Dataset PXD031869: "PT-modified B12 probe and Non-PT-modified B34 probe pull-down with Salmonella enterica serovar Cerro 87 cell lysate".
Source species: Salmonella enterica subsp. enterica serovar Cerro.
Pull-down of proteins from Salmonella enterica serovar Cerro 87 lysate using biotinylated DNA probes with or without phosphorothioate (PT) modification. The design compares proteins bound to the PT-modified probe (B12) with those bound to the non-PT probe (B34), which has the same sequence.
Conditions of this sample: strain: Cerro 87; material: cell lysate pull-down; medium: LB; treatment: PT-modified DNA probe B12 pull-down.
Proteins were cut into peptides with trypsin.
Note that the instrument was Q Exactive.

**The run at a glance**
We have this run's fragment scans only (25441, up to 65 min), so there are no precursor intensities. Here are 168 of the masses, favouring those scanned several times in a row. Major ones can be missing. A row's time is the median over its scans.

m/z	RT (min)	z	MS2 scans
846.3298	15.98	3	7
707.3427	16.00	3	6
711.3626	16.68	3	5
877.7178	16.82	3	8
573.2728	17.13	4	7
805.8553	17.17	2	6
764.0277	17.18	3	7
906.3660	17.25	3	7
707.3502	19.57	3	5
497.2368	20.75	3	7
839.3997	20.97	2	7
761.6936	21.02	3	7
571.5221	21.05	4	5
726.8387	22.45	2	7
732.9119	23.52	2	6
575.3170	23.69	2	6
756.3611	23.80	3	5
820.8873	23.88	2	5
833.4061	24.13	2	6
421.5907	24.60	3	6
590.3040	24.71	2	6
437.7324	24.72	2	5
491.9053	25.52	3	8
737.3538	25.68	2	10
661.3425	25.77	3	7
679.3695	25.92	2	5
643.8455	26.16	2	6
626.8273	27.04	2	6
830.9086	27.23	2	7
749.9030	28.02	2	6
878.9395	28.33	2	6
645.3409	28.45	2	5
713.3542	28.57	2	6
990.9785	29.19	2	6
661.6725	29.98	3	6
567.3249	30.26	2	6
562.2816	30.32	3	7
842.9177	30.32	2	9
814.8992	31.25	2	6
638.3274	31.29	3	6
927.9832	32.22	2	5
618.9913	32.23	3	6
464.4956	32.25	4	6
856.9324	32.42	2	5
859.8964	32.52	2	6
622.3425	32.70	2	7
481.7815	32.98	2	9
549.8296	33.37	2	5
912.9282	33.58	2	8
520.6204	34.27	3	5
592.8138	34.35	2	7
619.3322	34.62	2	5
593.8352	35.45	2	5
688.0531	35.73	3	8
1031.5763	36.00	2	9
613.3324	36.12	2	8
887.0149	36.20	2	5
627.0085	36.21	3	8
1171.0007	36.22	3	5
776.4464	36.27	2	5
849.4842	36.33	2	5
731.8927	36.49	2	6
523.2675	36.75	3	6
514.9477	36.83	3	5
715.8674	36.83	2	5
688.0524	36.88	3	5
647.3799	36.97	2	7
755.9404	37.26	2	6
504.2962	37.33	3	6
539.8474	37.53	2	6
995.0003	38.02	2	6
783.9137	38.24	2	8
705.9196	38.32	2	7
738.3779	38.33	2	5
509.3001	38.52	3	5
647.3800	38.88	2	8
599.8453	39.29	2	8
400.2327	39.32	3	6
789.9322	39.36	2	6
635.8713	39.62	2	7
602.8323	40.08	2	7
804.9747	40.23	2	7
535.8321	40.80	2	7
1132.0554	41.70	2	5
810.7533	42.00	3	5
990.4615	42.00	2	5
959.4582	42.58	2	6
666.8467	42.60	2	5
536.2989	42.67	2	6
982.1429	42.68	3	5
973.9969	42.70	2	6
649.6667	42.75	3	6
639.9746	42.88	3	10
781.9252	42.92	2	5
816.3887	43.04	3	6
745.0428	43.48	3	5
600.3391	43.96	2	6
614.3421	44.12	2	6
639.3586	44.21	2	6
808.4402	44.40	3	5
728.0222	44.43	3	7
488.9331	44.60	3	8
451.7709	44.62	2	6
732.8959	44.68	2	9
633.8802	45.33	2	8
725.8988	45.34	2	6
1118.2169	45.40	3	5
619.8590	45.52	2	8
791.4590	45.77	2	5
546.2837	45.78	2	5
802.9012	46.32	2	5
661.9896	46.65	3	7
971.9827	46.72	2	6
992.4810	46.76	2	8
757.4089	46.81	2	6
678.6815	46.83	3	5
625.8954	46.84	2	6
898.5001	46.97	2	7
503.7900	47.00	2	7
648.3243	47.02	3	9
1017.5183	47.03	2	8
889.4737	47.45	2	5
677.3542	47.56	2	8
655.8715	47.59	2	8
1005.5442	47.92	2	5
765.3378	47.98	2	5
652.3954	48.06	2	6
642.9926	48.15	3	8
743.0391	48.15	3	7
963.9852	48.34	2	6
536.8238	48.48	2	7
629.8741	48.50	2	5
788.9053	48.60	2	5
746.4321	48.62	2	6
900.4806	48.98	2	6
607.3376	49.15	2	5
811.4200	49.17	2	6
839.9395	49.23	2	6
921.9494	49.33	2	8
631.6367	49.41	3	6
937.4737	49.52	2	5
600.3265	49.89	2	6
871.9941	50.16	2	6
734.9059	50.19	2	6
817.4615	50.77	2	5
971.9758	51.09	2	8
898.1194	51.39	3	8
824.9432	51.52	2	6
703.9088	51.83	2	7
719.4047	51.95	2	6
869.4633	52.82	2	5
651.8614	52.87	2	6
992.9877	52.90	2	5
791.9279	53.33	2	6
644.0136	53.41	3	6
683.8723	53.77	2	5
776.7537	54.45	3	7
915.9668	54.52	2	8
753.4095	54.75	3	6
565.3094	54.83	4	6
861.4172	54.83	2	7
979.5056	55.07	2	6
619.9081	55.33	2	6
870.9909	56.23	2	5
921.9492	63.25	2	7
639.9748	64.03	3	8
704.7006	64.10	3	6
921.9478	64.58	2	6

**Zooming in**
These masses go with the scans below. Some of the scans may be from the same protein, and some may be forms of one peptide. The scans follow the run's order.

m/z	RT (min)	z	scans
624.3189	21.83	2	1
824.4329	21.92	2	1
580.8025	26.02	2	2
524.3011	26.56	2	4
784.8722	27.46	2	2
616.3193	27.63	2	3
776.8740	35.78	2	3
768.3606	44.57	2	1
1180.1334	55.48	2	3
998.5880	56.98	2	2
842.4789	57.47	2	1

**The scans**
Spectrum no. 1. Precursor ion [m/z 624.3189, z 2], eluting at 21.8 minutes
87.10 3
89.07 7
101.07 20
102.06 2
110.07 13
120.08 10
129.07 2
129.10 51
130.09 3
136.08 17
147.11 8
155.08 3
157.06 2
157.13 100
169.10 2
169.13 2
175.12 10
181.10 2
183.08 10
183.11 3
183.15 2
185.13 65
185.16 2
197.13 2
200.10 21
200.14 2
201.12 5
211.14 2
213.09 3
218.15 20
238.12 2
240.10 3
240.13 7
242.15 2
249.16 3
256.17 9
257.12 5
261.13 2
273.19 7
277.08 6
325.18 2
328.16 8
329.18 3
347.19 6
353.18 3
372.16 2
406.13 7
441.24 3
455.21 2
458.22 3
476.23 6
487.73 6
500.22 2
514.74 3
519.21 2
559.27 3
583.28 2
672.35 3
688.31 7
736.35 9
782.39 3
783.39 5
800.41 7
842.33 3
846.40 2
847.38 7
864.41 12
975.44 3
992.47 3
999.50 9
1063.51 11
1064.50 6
Interpreted peaks: y2 +KA (218.15) | y3 +E (347.19) | y4 +E (476.23) | y7 +QLM(+15.99) (864.41) | y8 +Q (992.47) | y9 +A (1063.51) | b2 +AL (185.13) | b3 +A (256.17) | y2-H2O (200.14) | y2-NH3 (201.12) | y3-H2O (329.18) | y4-H2O (458.22) | y6-CH4SO (672.35) | y7-H2O (846.40) | y7-NH3 (847.38) | y8-NH3 (975.44) | y8-H2O^2+ (487.73) | y9-CH4SO (999.50) | a2 (157.13) | AQ internal (200.10) | QL internal (242.15) | QQ internal (257.12) | LM(+15.99) internal (261.13) | M(+15.99)E internal (277.08) | AQQ internal (328.16) | M(+15.99)EE internal (406.13) | LAQQ internal (441.24) | LM(+15.99)EE internal (519.21) | immonium Q (101.07) | immonium E (102.06)
Top hit: ALAQQLM(+15.99)EEKA (prob. 99%)
From: N-acetylneuraminate lyase (nanA, Q8ZLQ6)

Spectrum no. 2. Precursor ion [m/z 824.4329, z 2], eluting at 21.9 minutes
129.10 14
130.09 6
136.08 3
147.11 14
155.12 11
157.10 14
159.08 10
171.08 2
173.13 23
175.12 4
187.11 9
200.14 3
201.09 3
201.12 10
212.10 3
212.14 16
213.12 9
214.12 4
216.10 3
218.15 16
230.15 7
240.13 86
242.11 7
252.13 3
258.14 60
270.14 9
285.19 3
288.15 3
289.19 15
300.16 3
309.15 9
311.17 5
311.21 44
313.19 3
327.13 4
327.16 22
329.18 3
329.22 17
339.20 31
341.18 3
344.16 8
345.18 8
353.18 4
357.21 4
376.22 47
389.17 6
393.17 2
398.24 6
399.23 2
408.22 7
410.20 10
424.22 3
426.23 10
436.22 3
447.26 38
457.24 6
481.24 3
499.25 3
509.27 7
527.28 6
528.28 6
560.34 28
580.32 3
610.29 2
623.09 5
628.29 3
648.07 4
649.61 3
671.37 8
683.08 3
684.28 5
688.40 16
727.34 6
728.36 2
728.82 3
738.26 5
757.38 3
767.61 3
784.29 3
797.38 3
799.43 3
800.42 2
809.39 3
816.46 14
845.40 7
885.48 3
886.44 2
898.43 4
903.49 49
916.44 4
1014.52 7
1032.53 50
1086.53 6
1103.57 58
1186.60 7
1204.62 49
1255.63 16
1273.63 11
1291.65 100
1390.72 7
Interpreted peaks: y1 +K (147.11) | y2 +A (218.15) | y3 +A (289.19) | y4 +S (376.22) | y5 +A (447.26) | y6 +L (560.34) | y7 +Q (688.40) | y8 +Q (816.46) | y9 +S (903.49) | y10 +E (1032.53) | y11 +A (1103.57) | y12 +T (1204.62) | y13 +S (1291.65) | y14 +V (1390.72) | b2 +VG (157.10) | b3 +T (258.14) | b4 +V (357.21) | y1-NH3 (130.09) | y2-H2O (200.14) | y2-NH3 (201.12) | y7-NH3 (671.37) | y8-NH3 (799.43) | y9-H2O (885.48) | y10-H2O (1014.52) | y12-H2O (1186.60) | y13-H2O (1273.63) | b3-H2O (240.13) | b4-H2O (339.20) | b5-H2O (426.23) | b6-H2O (527.28) | b13-NH3 (1255.63) | a2 (129.10) | a3 (230.15) | a4 (329.22) | GT internal (159.08) | VS internal (187.11) | AE internal (201.09) | SQ internal (216.10) | TVS-H2O internal (270.14) | TVS internal (288.15) | QLA internal (313.19) | SQQ internal (344.16) | GTVS internal (345.18) | STAE internal (389.17) | SQQL internal (457.24)
Top hit: VGTVSTAESQQLASAAK (prob. 99%)
From: N-acetylneuraminate lyase (nanA, Q8ZLQ6)

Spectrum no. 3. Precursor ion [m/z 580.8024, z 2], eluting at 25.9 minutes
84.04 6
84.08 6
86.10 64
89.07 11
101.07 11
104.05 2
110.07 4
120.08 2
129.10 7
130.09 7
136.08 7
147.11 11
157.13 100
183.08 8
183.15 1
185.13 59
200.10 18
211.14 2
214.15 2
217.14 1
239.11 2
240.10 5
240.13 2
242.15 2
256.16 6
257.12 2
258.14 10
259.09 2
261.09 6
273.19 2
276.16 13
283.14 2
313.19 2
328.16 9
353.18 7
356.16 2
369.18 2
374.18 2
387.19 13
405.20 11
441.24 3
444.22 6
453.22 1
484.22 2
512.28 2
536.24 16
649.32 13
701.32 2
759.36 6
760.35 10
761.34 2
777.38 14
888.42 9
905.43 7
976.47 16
Relative to scan 1, the neutral mass is about 87.03 Da lighter. Shared peaks include scan 1's b2 and b3. Moved by the same mass: scan 1's y7 to 777.38 (y6 here), y8 to 905.43 (y7 here), y9 to 976.47 (y8 here).
Interpreted peaks: y1 +K (147.11) | y2 +E (276.16) | y3 +E (405.20) | y4 +M (536.24) | y5 +L (649.32) | y6 +Q (777.38) | y7 +Q (905.43) | y7^2+ (453.22) | y8 +A (976.47) | b2 +AL (185.13) | b3 +A (256.16) | b5 +QQ (512.28) | y1-H2O (129.10) | y1-NH3 (130.09) | y2-H2O (258.14) | y3-H2O (387.19) | y6-H2O (759.36) | y6-NH3 (760.35) | y7-NH3 (888.42) | y7-H2O^2+ (444.22) | a2 (157.13) | AQ internal (200.10) | QL-CO internal (214.15) | QL internal (242.15) | QQ internal (257.12) | EE internal (259.09) | ME internal (261.09) | LAQ internal (313.19) | AQQ internal (328.16) | LME-H2O internal (356.16) | LME internal (374.18) | LAQQ internal (441.24) | immonium E-H2O (84.04) | immonium K-NH3 (84.08) | immonium L/I (86.10) | immonium Q (101.07) | immonium M (104.05)
Top hit: ALAQQLMEEK (prob. 99%)
From: N-acetylneuraminate lyase (nanA, Q8ZLQ6)

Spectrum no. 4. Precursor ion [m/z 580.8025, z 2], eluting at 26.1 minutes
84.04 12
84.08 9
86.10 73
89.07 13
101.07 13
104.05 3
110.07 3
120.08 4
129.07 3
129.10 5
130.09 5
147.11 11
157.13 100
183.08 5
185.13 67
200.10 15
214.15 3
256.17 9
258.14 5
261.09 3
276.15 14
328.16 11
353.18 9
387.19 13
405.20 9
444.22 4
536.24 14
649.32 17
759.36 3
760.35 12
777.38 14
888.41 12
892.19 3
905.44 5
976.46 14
The same precursor as scan 3 and at about the same time. Recurring here: scan 3's b3, y1, y2, y3, y4, y5, y6 and y7.
Interpreted peaks: y1 +K (147.11) | y2 +E (276.15) | y3 +E (405.20) | y4 +M (536.24) | y5 +L (649.32) | y6 +Q (777.38) | y7 +Q (905.44) | b2 +AL (185.13) | b3 +A (256.17) | y1-H2O (129.10) | y1-NH3 (130.09) | y2-H2O (258.14) | y3-H2O (387.19) | y6-H2O (759.36) | y6-NH3 (760.35) | y7-NH3 (888.41) | y7-H2O^2+ (444.22) | a2 (157.13) | AQ internal (200.10) | ME internal (261.09) | AQQ internal (328.16) | immonium E-H2O (84.04) | immonium K-NH3 (84.08) | immonium L/I (86.10) | immonium Q (101.07) | immonium M (104.05)
Top hit: ALAQQLMEEK (prob. 99%)
From: N-acetylneuraminate lyase (nanA, Q8ZLQ6)

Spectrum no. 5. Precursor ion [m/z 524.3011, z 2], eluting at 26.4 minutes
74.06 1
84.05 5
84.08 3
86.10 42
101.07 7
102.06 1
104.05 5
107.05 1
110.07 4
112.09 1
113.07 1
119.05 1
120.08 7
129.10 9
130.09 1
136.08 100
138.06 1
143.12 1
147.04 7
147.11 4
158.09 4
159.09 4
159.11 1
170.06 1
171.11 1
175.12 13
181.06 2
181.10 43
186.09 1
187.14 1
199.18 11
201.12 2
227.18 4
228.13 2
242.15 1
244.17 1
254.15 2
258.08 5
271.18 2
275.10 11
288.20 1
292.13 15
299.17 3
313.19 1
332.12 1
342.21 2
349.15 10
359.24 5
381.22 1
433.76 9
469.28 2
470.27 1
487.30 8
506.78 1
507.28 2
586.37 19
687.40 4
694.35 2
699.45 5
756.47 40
Interpreted peaks: y1 +R (175.12) | y2 +L (288.20) | y3 +A (359.24) | y4 +Q (487.30) | y5 +V (586.37) | y6 +I (699.45) | y7 +G (756.47) | b2 +YQ (292.13) | b3 +G (349.15) | y1-NH3 (158.09) | y2-NH3 (271.18) | y3-NH3 (342.21) | y4-NH3 (470.27) | b2-NH3 (275.10) | b3-NH3 (332.12) | GI-CO internal (143.12) | GI internal (171.11) | QG internal (186.09) | VQ internal (228.13) | QGI internal (299.17) | QAL internal (313.19) | immonium Q-NH3 (84.05) | immonium L/I (86.10) | immonium Q (101.07) | immonium R-NH3 (112.09) | immonium Y (136.08)
Top hit: YQGIVQALR (prob. 99%)
From: N-acetylneuraminate lyase (nanA, Q8ZLQ6)

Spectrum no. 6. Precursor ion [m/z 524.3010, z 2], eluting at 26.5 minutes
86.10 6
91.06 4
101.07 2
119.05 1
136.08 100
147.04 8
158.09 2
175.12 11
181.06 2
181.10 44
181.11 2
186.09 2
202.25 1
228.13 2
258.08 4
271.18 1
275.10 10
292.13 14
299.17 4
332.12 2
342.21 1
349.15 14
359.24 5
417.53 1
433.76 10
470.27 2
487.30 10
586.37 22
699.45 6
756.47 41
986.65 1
The same precursor as scan 5 and at about the same time. The peaks in common include scan 5's b2, b3, y1, y3, y4, y5, y6 and y7.
Interpreted peaks: y1 +R (175.12) | y3 +AL (359.24) | y4 +Q (487.30) | y5 +V (586.37) | y6 +I (699.45) | y7 +G (756.47) | b2 +YQ (292.13) | b3 +G (349.15) | y1-NH3 (158.09) | y2-NH3 (271.18) | y3-NH3 (342.21) | y4-NH3 (470.27) | b2-NH3 (275.10) | b3-NH3 (332.12) | QG internal (186.09) | VQ internal (228.13) | QGI internal (299.17) | immonium L/I (86.10) | immonium Q (101.07) | immonium Y (136.08)
Top hit: YQGIVQALR (prob. 99%)
From: N-acetylneuraminate lyase (nanA, Q8ZLQ6)

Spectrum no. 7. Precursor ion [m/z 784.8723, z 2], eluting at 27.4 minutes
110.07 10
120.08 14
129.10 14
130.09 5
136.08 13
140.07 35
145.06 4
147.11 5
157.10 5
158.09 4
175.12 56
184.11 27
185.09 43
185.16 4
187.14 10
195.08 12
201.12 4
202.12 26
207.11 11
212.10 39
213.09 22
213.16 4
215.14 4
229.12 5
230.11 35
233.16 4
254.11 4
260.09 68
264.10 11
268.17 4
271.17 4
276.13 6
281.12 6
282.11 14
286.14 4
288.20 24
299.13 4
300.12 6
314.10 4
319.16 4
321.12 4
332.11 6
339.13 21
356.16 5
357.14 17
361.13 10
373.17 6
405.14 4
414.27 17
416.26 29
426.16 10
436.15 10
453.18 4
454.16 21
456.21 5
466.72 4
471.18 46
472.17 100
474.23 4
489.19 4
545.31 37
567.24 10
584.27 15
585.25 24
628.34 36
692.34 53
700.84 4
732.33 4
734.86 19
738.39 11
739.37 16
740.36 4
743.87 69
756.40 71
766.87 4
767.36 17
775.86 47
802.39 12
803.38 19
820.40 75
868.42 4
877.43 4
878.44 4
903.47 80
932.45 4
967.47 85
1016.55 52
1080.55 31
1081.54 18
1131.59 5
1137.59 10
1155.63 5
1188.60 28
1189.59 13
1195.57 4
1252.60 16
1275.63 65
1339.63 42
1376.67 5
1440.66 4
Interpreted peaks: y1 +R (175.12) | y2 +I (288.20) | y3 +Q (416.26) | y4 +E (545.31) | y5 +M(+15.99) (692.34) | y6 +Q (820.40) | y7 +F (967.47) | y8 +L (1080.55) | y9 +D (1195.57) | y10 +G (1252.60) | y11 +S (1339.63) | y12 +T (1440.66) | b2 +QT (230.11) | b5 +SGD (489.19) | y1-NH3 (158.09) | y2-NH3 (271.17) | y5-CH4SO (628.34) | y6-CH4SO (756.40) | y6-H2O (802.39) | y6-NH3 (803.38) | y7-CH4SO (903.47) | y8-CH4SO (1016.55) | y10-CH4SO (1188.60) | y11-CH4SO (1275.63) | y12-CH4SO (1376.67) | b2-H2O (212.10) | b2-NH3 (213.09) | b3-H2O (299.13) | b3-NH3 (300.12) | b4-H2O (356.16) | b4-NH3 (357.14) | b5-H2O (471.18) | b5-NH3 (472.17) | b6-H2O (584.27) | b6-NH3 (585.25) | b7-NH3 (732.33) | a2 (202.12) | precursor-H2O^2+ (775.86) | SG internal (145.06) | DL-CO internal (201.12) | DL internal (229.12) | SGD internal (260.09) | FQ internal (276.13) | GDL internal (286.14) | TSGD internal (361.13) | SGDL internal (373.17) | QM(+15.99)E internal (405.14) | immonium F (120.08)
Top hit: QTSGDLFQM(+15.99)EQIR (prob. 99%)
From: N-acetylneuraminate lyase (nanA, Q8ZLQ6)

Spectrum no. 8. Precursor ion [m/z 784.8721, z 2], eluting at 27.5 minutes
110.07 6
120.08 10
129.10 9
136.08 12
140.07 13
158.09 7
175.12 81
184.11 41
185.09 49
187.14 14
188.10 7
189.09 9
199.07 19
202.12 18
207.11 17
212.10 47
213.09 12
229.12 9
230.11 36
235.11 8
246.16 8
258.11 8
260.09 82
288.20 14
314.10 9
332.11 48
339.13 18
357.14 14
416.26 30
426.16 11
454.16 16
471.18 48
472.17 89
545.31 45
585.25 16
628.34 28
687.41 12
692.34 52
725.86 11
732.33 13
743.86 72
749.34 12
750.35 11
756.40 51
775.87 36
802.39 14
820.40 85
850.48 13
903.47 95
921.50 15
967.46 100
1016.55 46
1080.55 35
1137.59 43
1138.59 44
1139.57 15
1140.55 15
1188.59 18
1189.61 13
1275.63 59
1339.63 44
Same precursor as scan 7 and at about the same time. The peaks in common include that scan's y2, y3, y4, y5, y6, y7, y8 and y11.
Interpreted peaks: y1 +R (175.12) | y2 +I (288.20) | y3 +Q (416.26) | y4 +E (545.31) | y5 +M(+15.99) (692.34) | y6 +Q (820.40) | y7 +F (967.46) | y8 +L (1080.55) | y11 +SGD (1339.63) | b2 +QT (230.11) | b7 (749.34) | y1-NH3 (158.09) | y5-CH4SO (628.34) | y6-CH4SO (756.40) | y6-H2O (802.39) | y7-CH4SO (903.47) | y8-CH4SO (1016.55) | y11-CH4SO (1275.63) | b2-H2O (212.10) | b2-NH3 (213.09) | b4-NH3 (357.14) | b5-H2O (471.18) | b5-NH3 (472.17) | b6-NH3 (585.25) | b7-NH3 (732.33) | a2 (202.12) | precursor-H2O^2+ (775.87) | TS internal (189.09) | DL internal (229.12) | EQ internal (258.11) | SGD internal (260.09) | immonium F (120.08)
Top hit: QTSGDLFQM(+15.99)EQIR (prob. 99%)
From: N-acetylneuraminate lyase (nanA, Q8ZLQ6)

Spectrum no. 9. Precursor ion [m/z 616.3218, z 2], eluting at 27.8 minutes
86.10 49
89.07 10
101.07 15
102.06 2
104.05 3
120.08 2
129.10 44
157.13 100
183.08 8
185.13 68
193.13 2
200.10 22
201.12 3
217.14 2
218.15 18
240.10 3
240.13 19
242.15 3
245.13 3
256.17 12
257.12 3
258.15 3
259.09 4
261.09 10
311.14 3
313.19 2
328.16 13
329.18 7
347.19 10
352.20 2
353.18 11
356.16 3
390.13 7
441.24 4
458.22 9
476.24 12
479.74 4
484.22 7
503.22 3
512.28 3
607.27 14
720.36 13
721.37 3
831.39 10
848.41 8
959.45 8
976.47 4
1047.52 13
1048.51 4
Relative to scan 1, this peptide measures about 15.99 Da lighter. Recurring here: scan 1's b2, b3, y2, y3 and y4. Shifted by that mass: scan 1's y7 to 848.41, y8 to 976.47, y9 to 1047.52.
Interpreted peaks: y2 +KA (218.15) | y3 +E (347.19) | y4 +E (476.24) | y5 +M (607.27) | y6 +L (720.36) | y7 +Q (848.41) | y8 +Q (976.47) | y9 +A (1047.52) | b2 +AL (185.13) | b3 +A (256.17) | b5 +QQ (512.28) | y2-NH3 (201.12) | y3-H2O (329.18) | y4-H2O (458.22) | y7-NH3 (831.39) | y8-NH3 (959.45) | y8-H2O^2+ (479.74) | a2 (157.13) | AQ internal (200.10) | LM-CO internal (217.14) | EK-H2O internal (240.13) | QL internal (242.15) | LM internal (245.13) | QQ internal (257.12) | EK internal (258.15) | EE internal (259.09) | ME internal (261.09) | LAQ internal (313.19) | AQQ internal (328.16) | MEE internal (390.13) | LAQQ internal (441.24) | immonium L/I (86.10) | immonium Q (101.07) | immonium E (102.06) | immonium M (104.05)
Top hit: ALAQQLMEEKA (prob. 99%)
From: N-acetylneuraminate lyase (nanA, Q8ZLQ6)

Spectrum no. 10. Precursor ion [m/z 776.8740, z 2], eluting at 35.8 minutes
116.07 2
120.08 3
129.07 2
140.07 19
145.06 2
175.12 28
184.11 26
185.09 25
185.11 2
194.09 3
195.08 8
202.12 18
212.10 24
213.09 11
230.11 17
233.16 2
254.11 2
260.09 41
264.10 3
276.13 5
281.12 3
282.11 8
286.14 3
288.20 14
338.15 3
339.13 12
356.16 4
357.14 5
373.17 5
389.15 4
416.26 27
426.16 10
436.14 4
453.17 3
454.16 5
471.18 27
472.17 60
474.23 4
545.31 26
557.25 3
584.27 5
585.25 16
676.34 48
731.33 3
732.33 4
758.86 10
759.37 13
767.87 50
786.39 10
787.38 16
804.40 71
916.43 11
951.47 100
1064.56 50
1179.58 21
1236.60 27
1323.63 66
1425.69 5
Compared with scan 8, the neutral mass is about 16.00 Da lighter. Shared peaks include that scan's b2, y1, y2, y3 and y4. Moved by the same mass: scan 8's y5 to 676.34, y6 to 804.40, y7 to 951.47, y8 to 1064.56, y11 to 1323.63.
Interpreted peaks: y1 +R (175.12) | y2 +I (288.20) | y3 +Q (416.26) | y4 +E (545.31) | y5 +M (676.34) | y6 +Q (804.40) | y7 +F (951.47) | y8 +L (1064.56) | y9 +D (1179.58) | y10 +G (1236.60) | y11 +S (1323.63) | b2 +QT (230.11) | y6-H2O (786.39) | y6-NH3 (787.38) | b2-H2O (212.10) | b2-NH3 (213.09) | b4-H2O (356.16) | b4-NH3 (357.14) | b5-H2O (471.18) | b5-NH3 (472.17) | b6-H2O (584.27) | b6-NH3 (585.25) | b7-H2O (731.33) | a2 (202.12) | precursor-H2O^2+ (767.87) | SG internal (145.06) | SGD internal (260.09) | FQ internal (276.13) | GDL internal (286.14) | SGDL internal (373.17) | QME internal (389.15) | immonium F (120.08)
Top hit: QTSGDLFQMEQIR (prob. 99%)
From: N-acetylneuraminate lyase (nanA, Q8ZLQ6)

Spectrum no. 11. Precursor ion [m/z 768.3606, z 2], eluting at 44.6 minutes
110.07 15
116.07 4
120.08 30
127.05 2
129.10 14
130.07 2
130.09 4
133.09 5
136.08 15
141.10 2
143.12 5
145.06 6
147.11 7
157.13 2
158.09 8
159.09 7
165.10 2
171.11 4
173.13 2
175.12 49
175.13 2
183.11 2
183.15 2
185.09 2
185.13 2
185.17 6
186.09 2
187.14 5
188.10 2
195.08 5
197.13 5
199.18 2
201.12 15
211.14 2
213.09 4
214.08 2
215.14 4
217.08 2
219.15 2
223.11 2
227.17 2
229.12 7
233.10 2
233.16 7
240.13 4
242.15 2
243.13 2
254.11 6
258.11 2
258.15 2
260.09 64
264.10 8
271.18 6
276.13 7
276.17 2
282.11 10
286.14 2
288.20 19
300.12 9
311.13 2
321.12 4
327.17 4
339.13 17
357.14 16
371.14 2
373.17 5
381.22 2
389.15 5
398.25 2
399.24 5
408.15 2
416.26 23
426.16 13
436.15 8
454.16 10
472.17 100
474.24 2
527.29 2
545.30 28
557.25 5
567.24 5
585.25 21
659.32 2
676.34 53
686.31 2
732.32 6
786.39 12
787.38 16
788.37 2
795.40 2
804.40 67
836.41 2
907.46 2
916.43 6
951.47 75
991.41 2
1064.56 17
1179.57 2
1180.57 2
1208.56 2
Relative to scan 10, the neutral mass is about 17.03 Da lighter. The peaks in common include that scan's y2, y3, y4, y5, y6, y7, y8 and y9. Moved by the same mass: scan 10's b2 to 213.09.
Interpreted peaks: y1 +R (175.12) | y2 +I (288.20) | y3 +Q (416.26) | y4 +E (545.30) | y5 +M (676.34) | y6 +Q (804.40) | y7 +F (951.47) | y8 +L (1064.56) | y9 +D (1179.57) | b2 +(-17.03)-QT (213.09) | b3 +S (300.12) | b4 +G (357.14) | b5 +D (472.17) | b6 +L (585.25) | b7 +F (732.32) | y1-NH3 (158.09) | y2-NH3 (271.18) | y3-H2O (398.25) | y3-NH3 (399.24) | y4-H2O (527.29) | y5-NH3 (659.32) | y6-H2O (786.39) | y6-NH3 (787.38) | b2-H2O (195.08) | b3-H2O (282.11) | b4-H2O (339.13) | b5-H2O (454.16) | b6-H2O (567.24) | a2 (185.09) | a6 (557.25) | SG-H2O internal (127.05) | SG internal (145.06) | DL-CO internal (201.12) | DL internal (229.12) | QI internal (242.15) | EQ internal (258.11) | SGD internal (260.09) | FQ internal (276.13) | GDL internal (286.14) | QME-H2O internal (371.14) | SGDL internal (373.17) | QME internal (389.15) | immonium F (120.08) | y9 isotope (1180.57)
Top hit: (-17.03)-QTSGDLFQMEQIR (prob. 99%)
From: N-acetylneuraminate lyase (nanA, Q8ZLQ6)

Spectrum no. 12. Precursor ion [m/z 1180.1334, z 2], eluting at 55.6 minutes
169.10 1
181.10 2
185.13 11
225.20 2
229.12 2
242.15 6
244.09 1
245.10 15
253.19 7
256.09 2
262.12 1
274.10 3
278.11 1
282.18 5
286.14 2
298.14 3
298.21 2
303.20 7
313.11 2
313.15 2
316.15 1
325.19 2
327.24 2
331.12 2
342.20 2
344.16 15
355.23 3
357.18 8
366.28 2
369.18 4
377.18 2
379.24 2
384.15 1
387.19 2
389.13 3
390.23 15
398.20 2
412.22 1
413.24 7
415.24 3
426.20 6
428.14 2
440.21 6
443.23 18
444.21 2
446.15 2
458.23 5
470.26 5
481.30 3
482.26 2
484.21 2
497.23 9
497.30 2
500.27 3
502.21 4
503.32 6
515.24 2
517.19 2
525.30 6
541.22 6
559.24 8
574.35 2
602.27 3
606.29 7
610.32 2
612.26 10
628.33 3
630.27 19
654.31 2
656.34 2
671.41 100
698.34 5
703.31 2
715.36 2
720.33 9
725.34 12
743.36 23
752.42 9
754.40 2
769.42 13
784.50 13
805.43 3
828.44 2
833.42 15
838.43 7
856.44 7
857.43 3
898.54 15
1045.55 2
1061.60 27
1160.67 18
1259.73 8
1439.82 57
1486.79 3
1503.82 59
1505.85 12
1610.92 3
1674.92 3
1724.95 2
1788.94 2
Interpreted peaks: y3 +GVK (303.20) | y4 +S (390.23) | y5 +L (503.32) | y6 +A (574.35) | y7 +P (671.41) | y8 +I (784.50) | y9 +N (898.54) | y10 +Y (1061.60) | y11 +V (1160.67) | y12 +V (1259.73) | y14 +PM(+15.99) (1503.82) | y14^2+ (752.42) | y17 +DGL (1788.94) | b2 +AI (185.13) | b3 +I (298.21) | b4 +D (413.24) | b5 +S (500.27) | b8 +ADG (743.36) | b9 +L (856.44) | y14-CH4SO (1439.82) | y14-NH3 (1486.79) | y17-CH4SO (1724.95) | b5-H2O (482.26) | b8-H2O (725.34) | b9-H2O (838.43) | a8 (715.36) | PA internal (169.10) | ID internal (229.12) | ADG internal (244.09) | PM(+15.99) internal (245.10) | DSA-H2O internal (256.09) | DSA internal (274.10) | YN internal (278.11) | IPA internal (282.18) | DGL internal (286.14) | IDS-H2O internal (298.14) | IDS internal (316.15) | NIP internal (325.19) | SADG internal (331.12) | IID internal (342.20) | PM(+15.99)V internal (344.16) | ADGL internal (357.18) | VYN internal (377.18) | DSAD internal (389.13) | PM(+15.99)VV internal (443.23) | PALSGV internal (525.30) | PM(+15.99)VVY internal (606.29) | PM(+15.99)VVYN internal (720.33)
Top hit: AIIDSADGLPM(+15.99)VVYNIPALSGVK (prob. 98%)
From: N-acetylneuraminate lyase (nanA, Q8ZLQ6)

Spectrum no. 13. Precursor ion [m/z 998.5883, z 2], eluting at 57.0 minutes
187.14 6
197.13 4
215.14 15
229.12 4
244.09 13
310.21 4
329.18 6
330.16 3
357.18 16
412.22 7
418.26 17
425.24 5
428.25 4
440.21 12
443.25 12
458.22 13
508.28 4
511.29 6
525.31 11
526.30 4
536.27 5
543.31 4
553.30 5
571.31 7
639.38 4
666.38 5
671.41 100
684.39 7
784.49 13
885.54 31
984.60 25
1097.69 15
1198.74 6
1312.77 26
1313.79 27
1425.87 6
Interpreted peaks: y4 (418.26) | y7 +PGV (671.41) | y8 +L (784.49) | y9 +T (885.54) | y10 +V (984.60) | y11 +L (1097.69) | y12 +T (1198.74) | y13 +N (1312.77) | y14 +I (1425.87) | b2 +LT (215.14) | b4 +LD (443.25) | b5 +Q (571.31) | b6 +I (684.39) | b2-H2O (197.13) | b3-H2O (310.21) | b4-H2O (425.24) | b5-H2O (553.30) | b6-H2O (666.38) | a2 (187.14) | a5 (543.31) | LD internal (229.12) | DQ internal (244.09) | INT internal (329.18) | TLD internal (330.16) | LDQ internal (357.18) | PGVSA internal (412.22) | NTLV internal (428.25) | TLDQ internal (458.22)
Top hit: LTLDQINTLVTLPGVSALK (prob. 99%)
From: N-acetylneuraminate lyase (nanA, Q8ZLQ6)

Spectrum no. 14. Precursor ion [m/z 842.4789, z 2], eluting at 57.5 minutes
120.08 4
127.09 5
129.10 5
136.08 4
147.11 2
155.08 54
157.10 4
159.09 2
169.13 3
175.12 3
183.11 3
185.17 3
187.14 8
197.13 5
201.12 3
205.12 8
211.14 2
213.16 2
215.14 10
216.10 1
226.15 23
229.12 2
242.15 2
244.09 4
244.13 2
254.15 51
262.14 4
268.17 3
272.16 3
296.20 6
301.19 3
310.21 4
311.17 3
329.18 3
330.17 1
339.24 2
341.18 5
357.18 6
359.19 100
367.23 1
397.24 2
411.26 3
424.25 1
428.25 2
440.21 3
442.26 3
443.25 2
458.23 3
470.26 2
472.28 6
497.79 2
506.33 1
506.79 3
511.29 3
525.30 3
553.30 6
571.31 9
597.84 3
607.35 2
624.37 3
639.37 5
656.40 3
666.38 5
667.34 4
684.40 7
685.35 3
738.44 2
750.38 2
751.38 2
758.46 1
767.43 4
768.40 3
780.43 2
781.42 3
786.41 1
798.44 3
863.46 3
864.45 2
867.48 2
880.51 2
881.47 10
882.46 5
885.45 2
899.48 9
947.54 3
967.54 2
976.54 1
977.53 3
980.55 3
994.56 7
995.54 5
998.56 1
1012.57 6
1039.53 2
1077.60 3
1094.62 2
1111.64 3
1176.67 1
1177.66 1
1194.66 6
Relative to scan 13, this peptide measures about 312.22 Da lighter. Recurring here: scan 13's b2, b4, b5 and b6. Shifted by that mass: that scan's y7 to 359.19 (y4 here), y8 to 472.28 (y5 here).
Interpreted peaks: y2 +VS (205.12) | y3 +G (262.14) | y4 +P (359.19) | y5 +L (472.28) | b2 +LT (215.14) | b4 +LD (443.25) | b5 +Q (571.31) | b6 +I (684.40) | b7 +N (798.44) | b8 +T (899.48) | b9 +L (1012.57) | b10 +V (1111.64) | y3-H2O (244.13) | y4-H2O (341.18) | b2-H2O (197.13) | b3-H2O (310.21) | b5-H2O (553.30) | b6-H2O (666.38) | b7-H2O (780.43) | b7-NH3 (781.42) | b8-H2O (881.47) | b8-NH3 (882.46) | b9-H2O (994.56) | b9-NH3 (995.54) | b10-NH3 (1094.62) | b11-H2O (1194.66) | a2 (187.14) | a6 (656.40) | PG-CO internal (127.09) | GV-CO internal (129.10) | PG internal (155.08) | GV internal (157.10) | VT-H2O internal (183.11) | LV-CO internal (185.17) | VT internal (201.12) | LP internal (211.14) | LV internal (213.16) | NT internal (216.10) | LD internal (229.12) | QI internal (242.15) | DQ internal (244.09) | PGV internal (254.15) | LPG internal (268.17) | INT-H2O internal (311.17) | INT internal (329.18) | TLD internal (330.17) | LDQ internal (357.18) | LPGV internal (367.23) | VTLP internal (411.26) | NTLV internal (428.25) | INTL internal (442.26) | TLDQ internal (458.23) | LDQI internal (470.26)
Top hit: LTLDQINTLVTLPGVS (prob. 99%)
From: N-acetylneuraminate lyase (nanA, Q8ZLQ6)

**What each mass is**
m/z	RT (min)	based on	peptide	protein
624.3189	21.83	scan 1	ALAQQLM(+15.99)EEKA	nanA
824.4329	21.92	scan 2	VGTVSTAESQQLASAAK	nanA
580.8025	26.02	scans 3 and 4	ALAQQLMEEK	nanA
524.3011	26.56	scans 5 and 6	YQGIVQALR	nanA
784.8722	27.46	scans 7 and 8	QTSGDLFQM(+15.99)EQIR	nanA
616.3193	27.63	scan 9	ALAQQLMEEKA	nanA
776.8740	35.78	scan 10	QTSGDLFQMEQIR	nanA
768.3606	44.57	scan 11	(-17.03)-QTSGDLFQMEQIR	nanA
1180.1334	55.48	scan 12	AIIDSADGLPM(+15.99)VVYNIPALSGVK	nanA
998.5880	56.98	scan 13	LTLDQINTLVTLPGVSALK	nanA
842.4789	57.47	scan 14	LTLDQINTLVTLPGVS	nanA

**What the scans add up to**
- Scans 1, 2, 3, 4, 5, 6, 7, 8, 9, 10, 11, 12, 13 and 14: 8 peptides of N-acetylneuraminate lyase (nanA, Q8ZLQ6). These scans cover residues 80-96, 124-178, 217-225 and 287-297 of its 297 residues.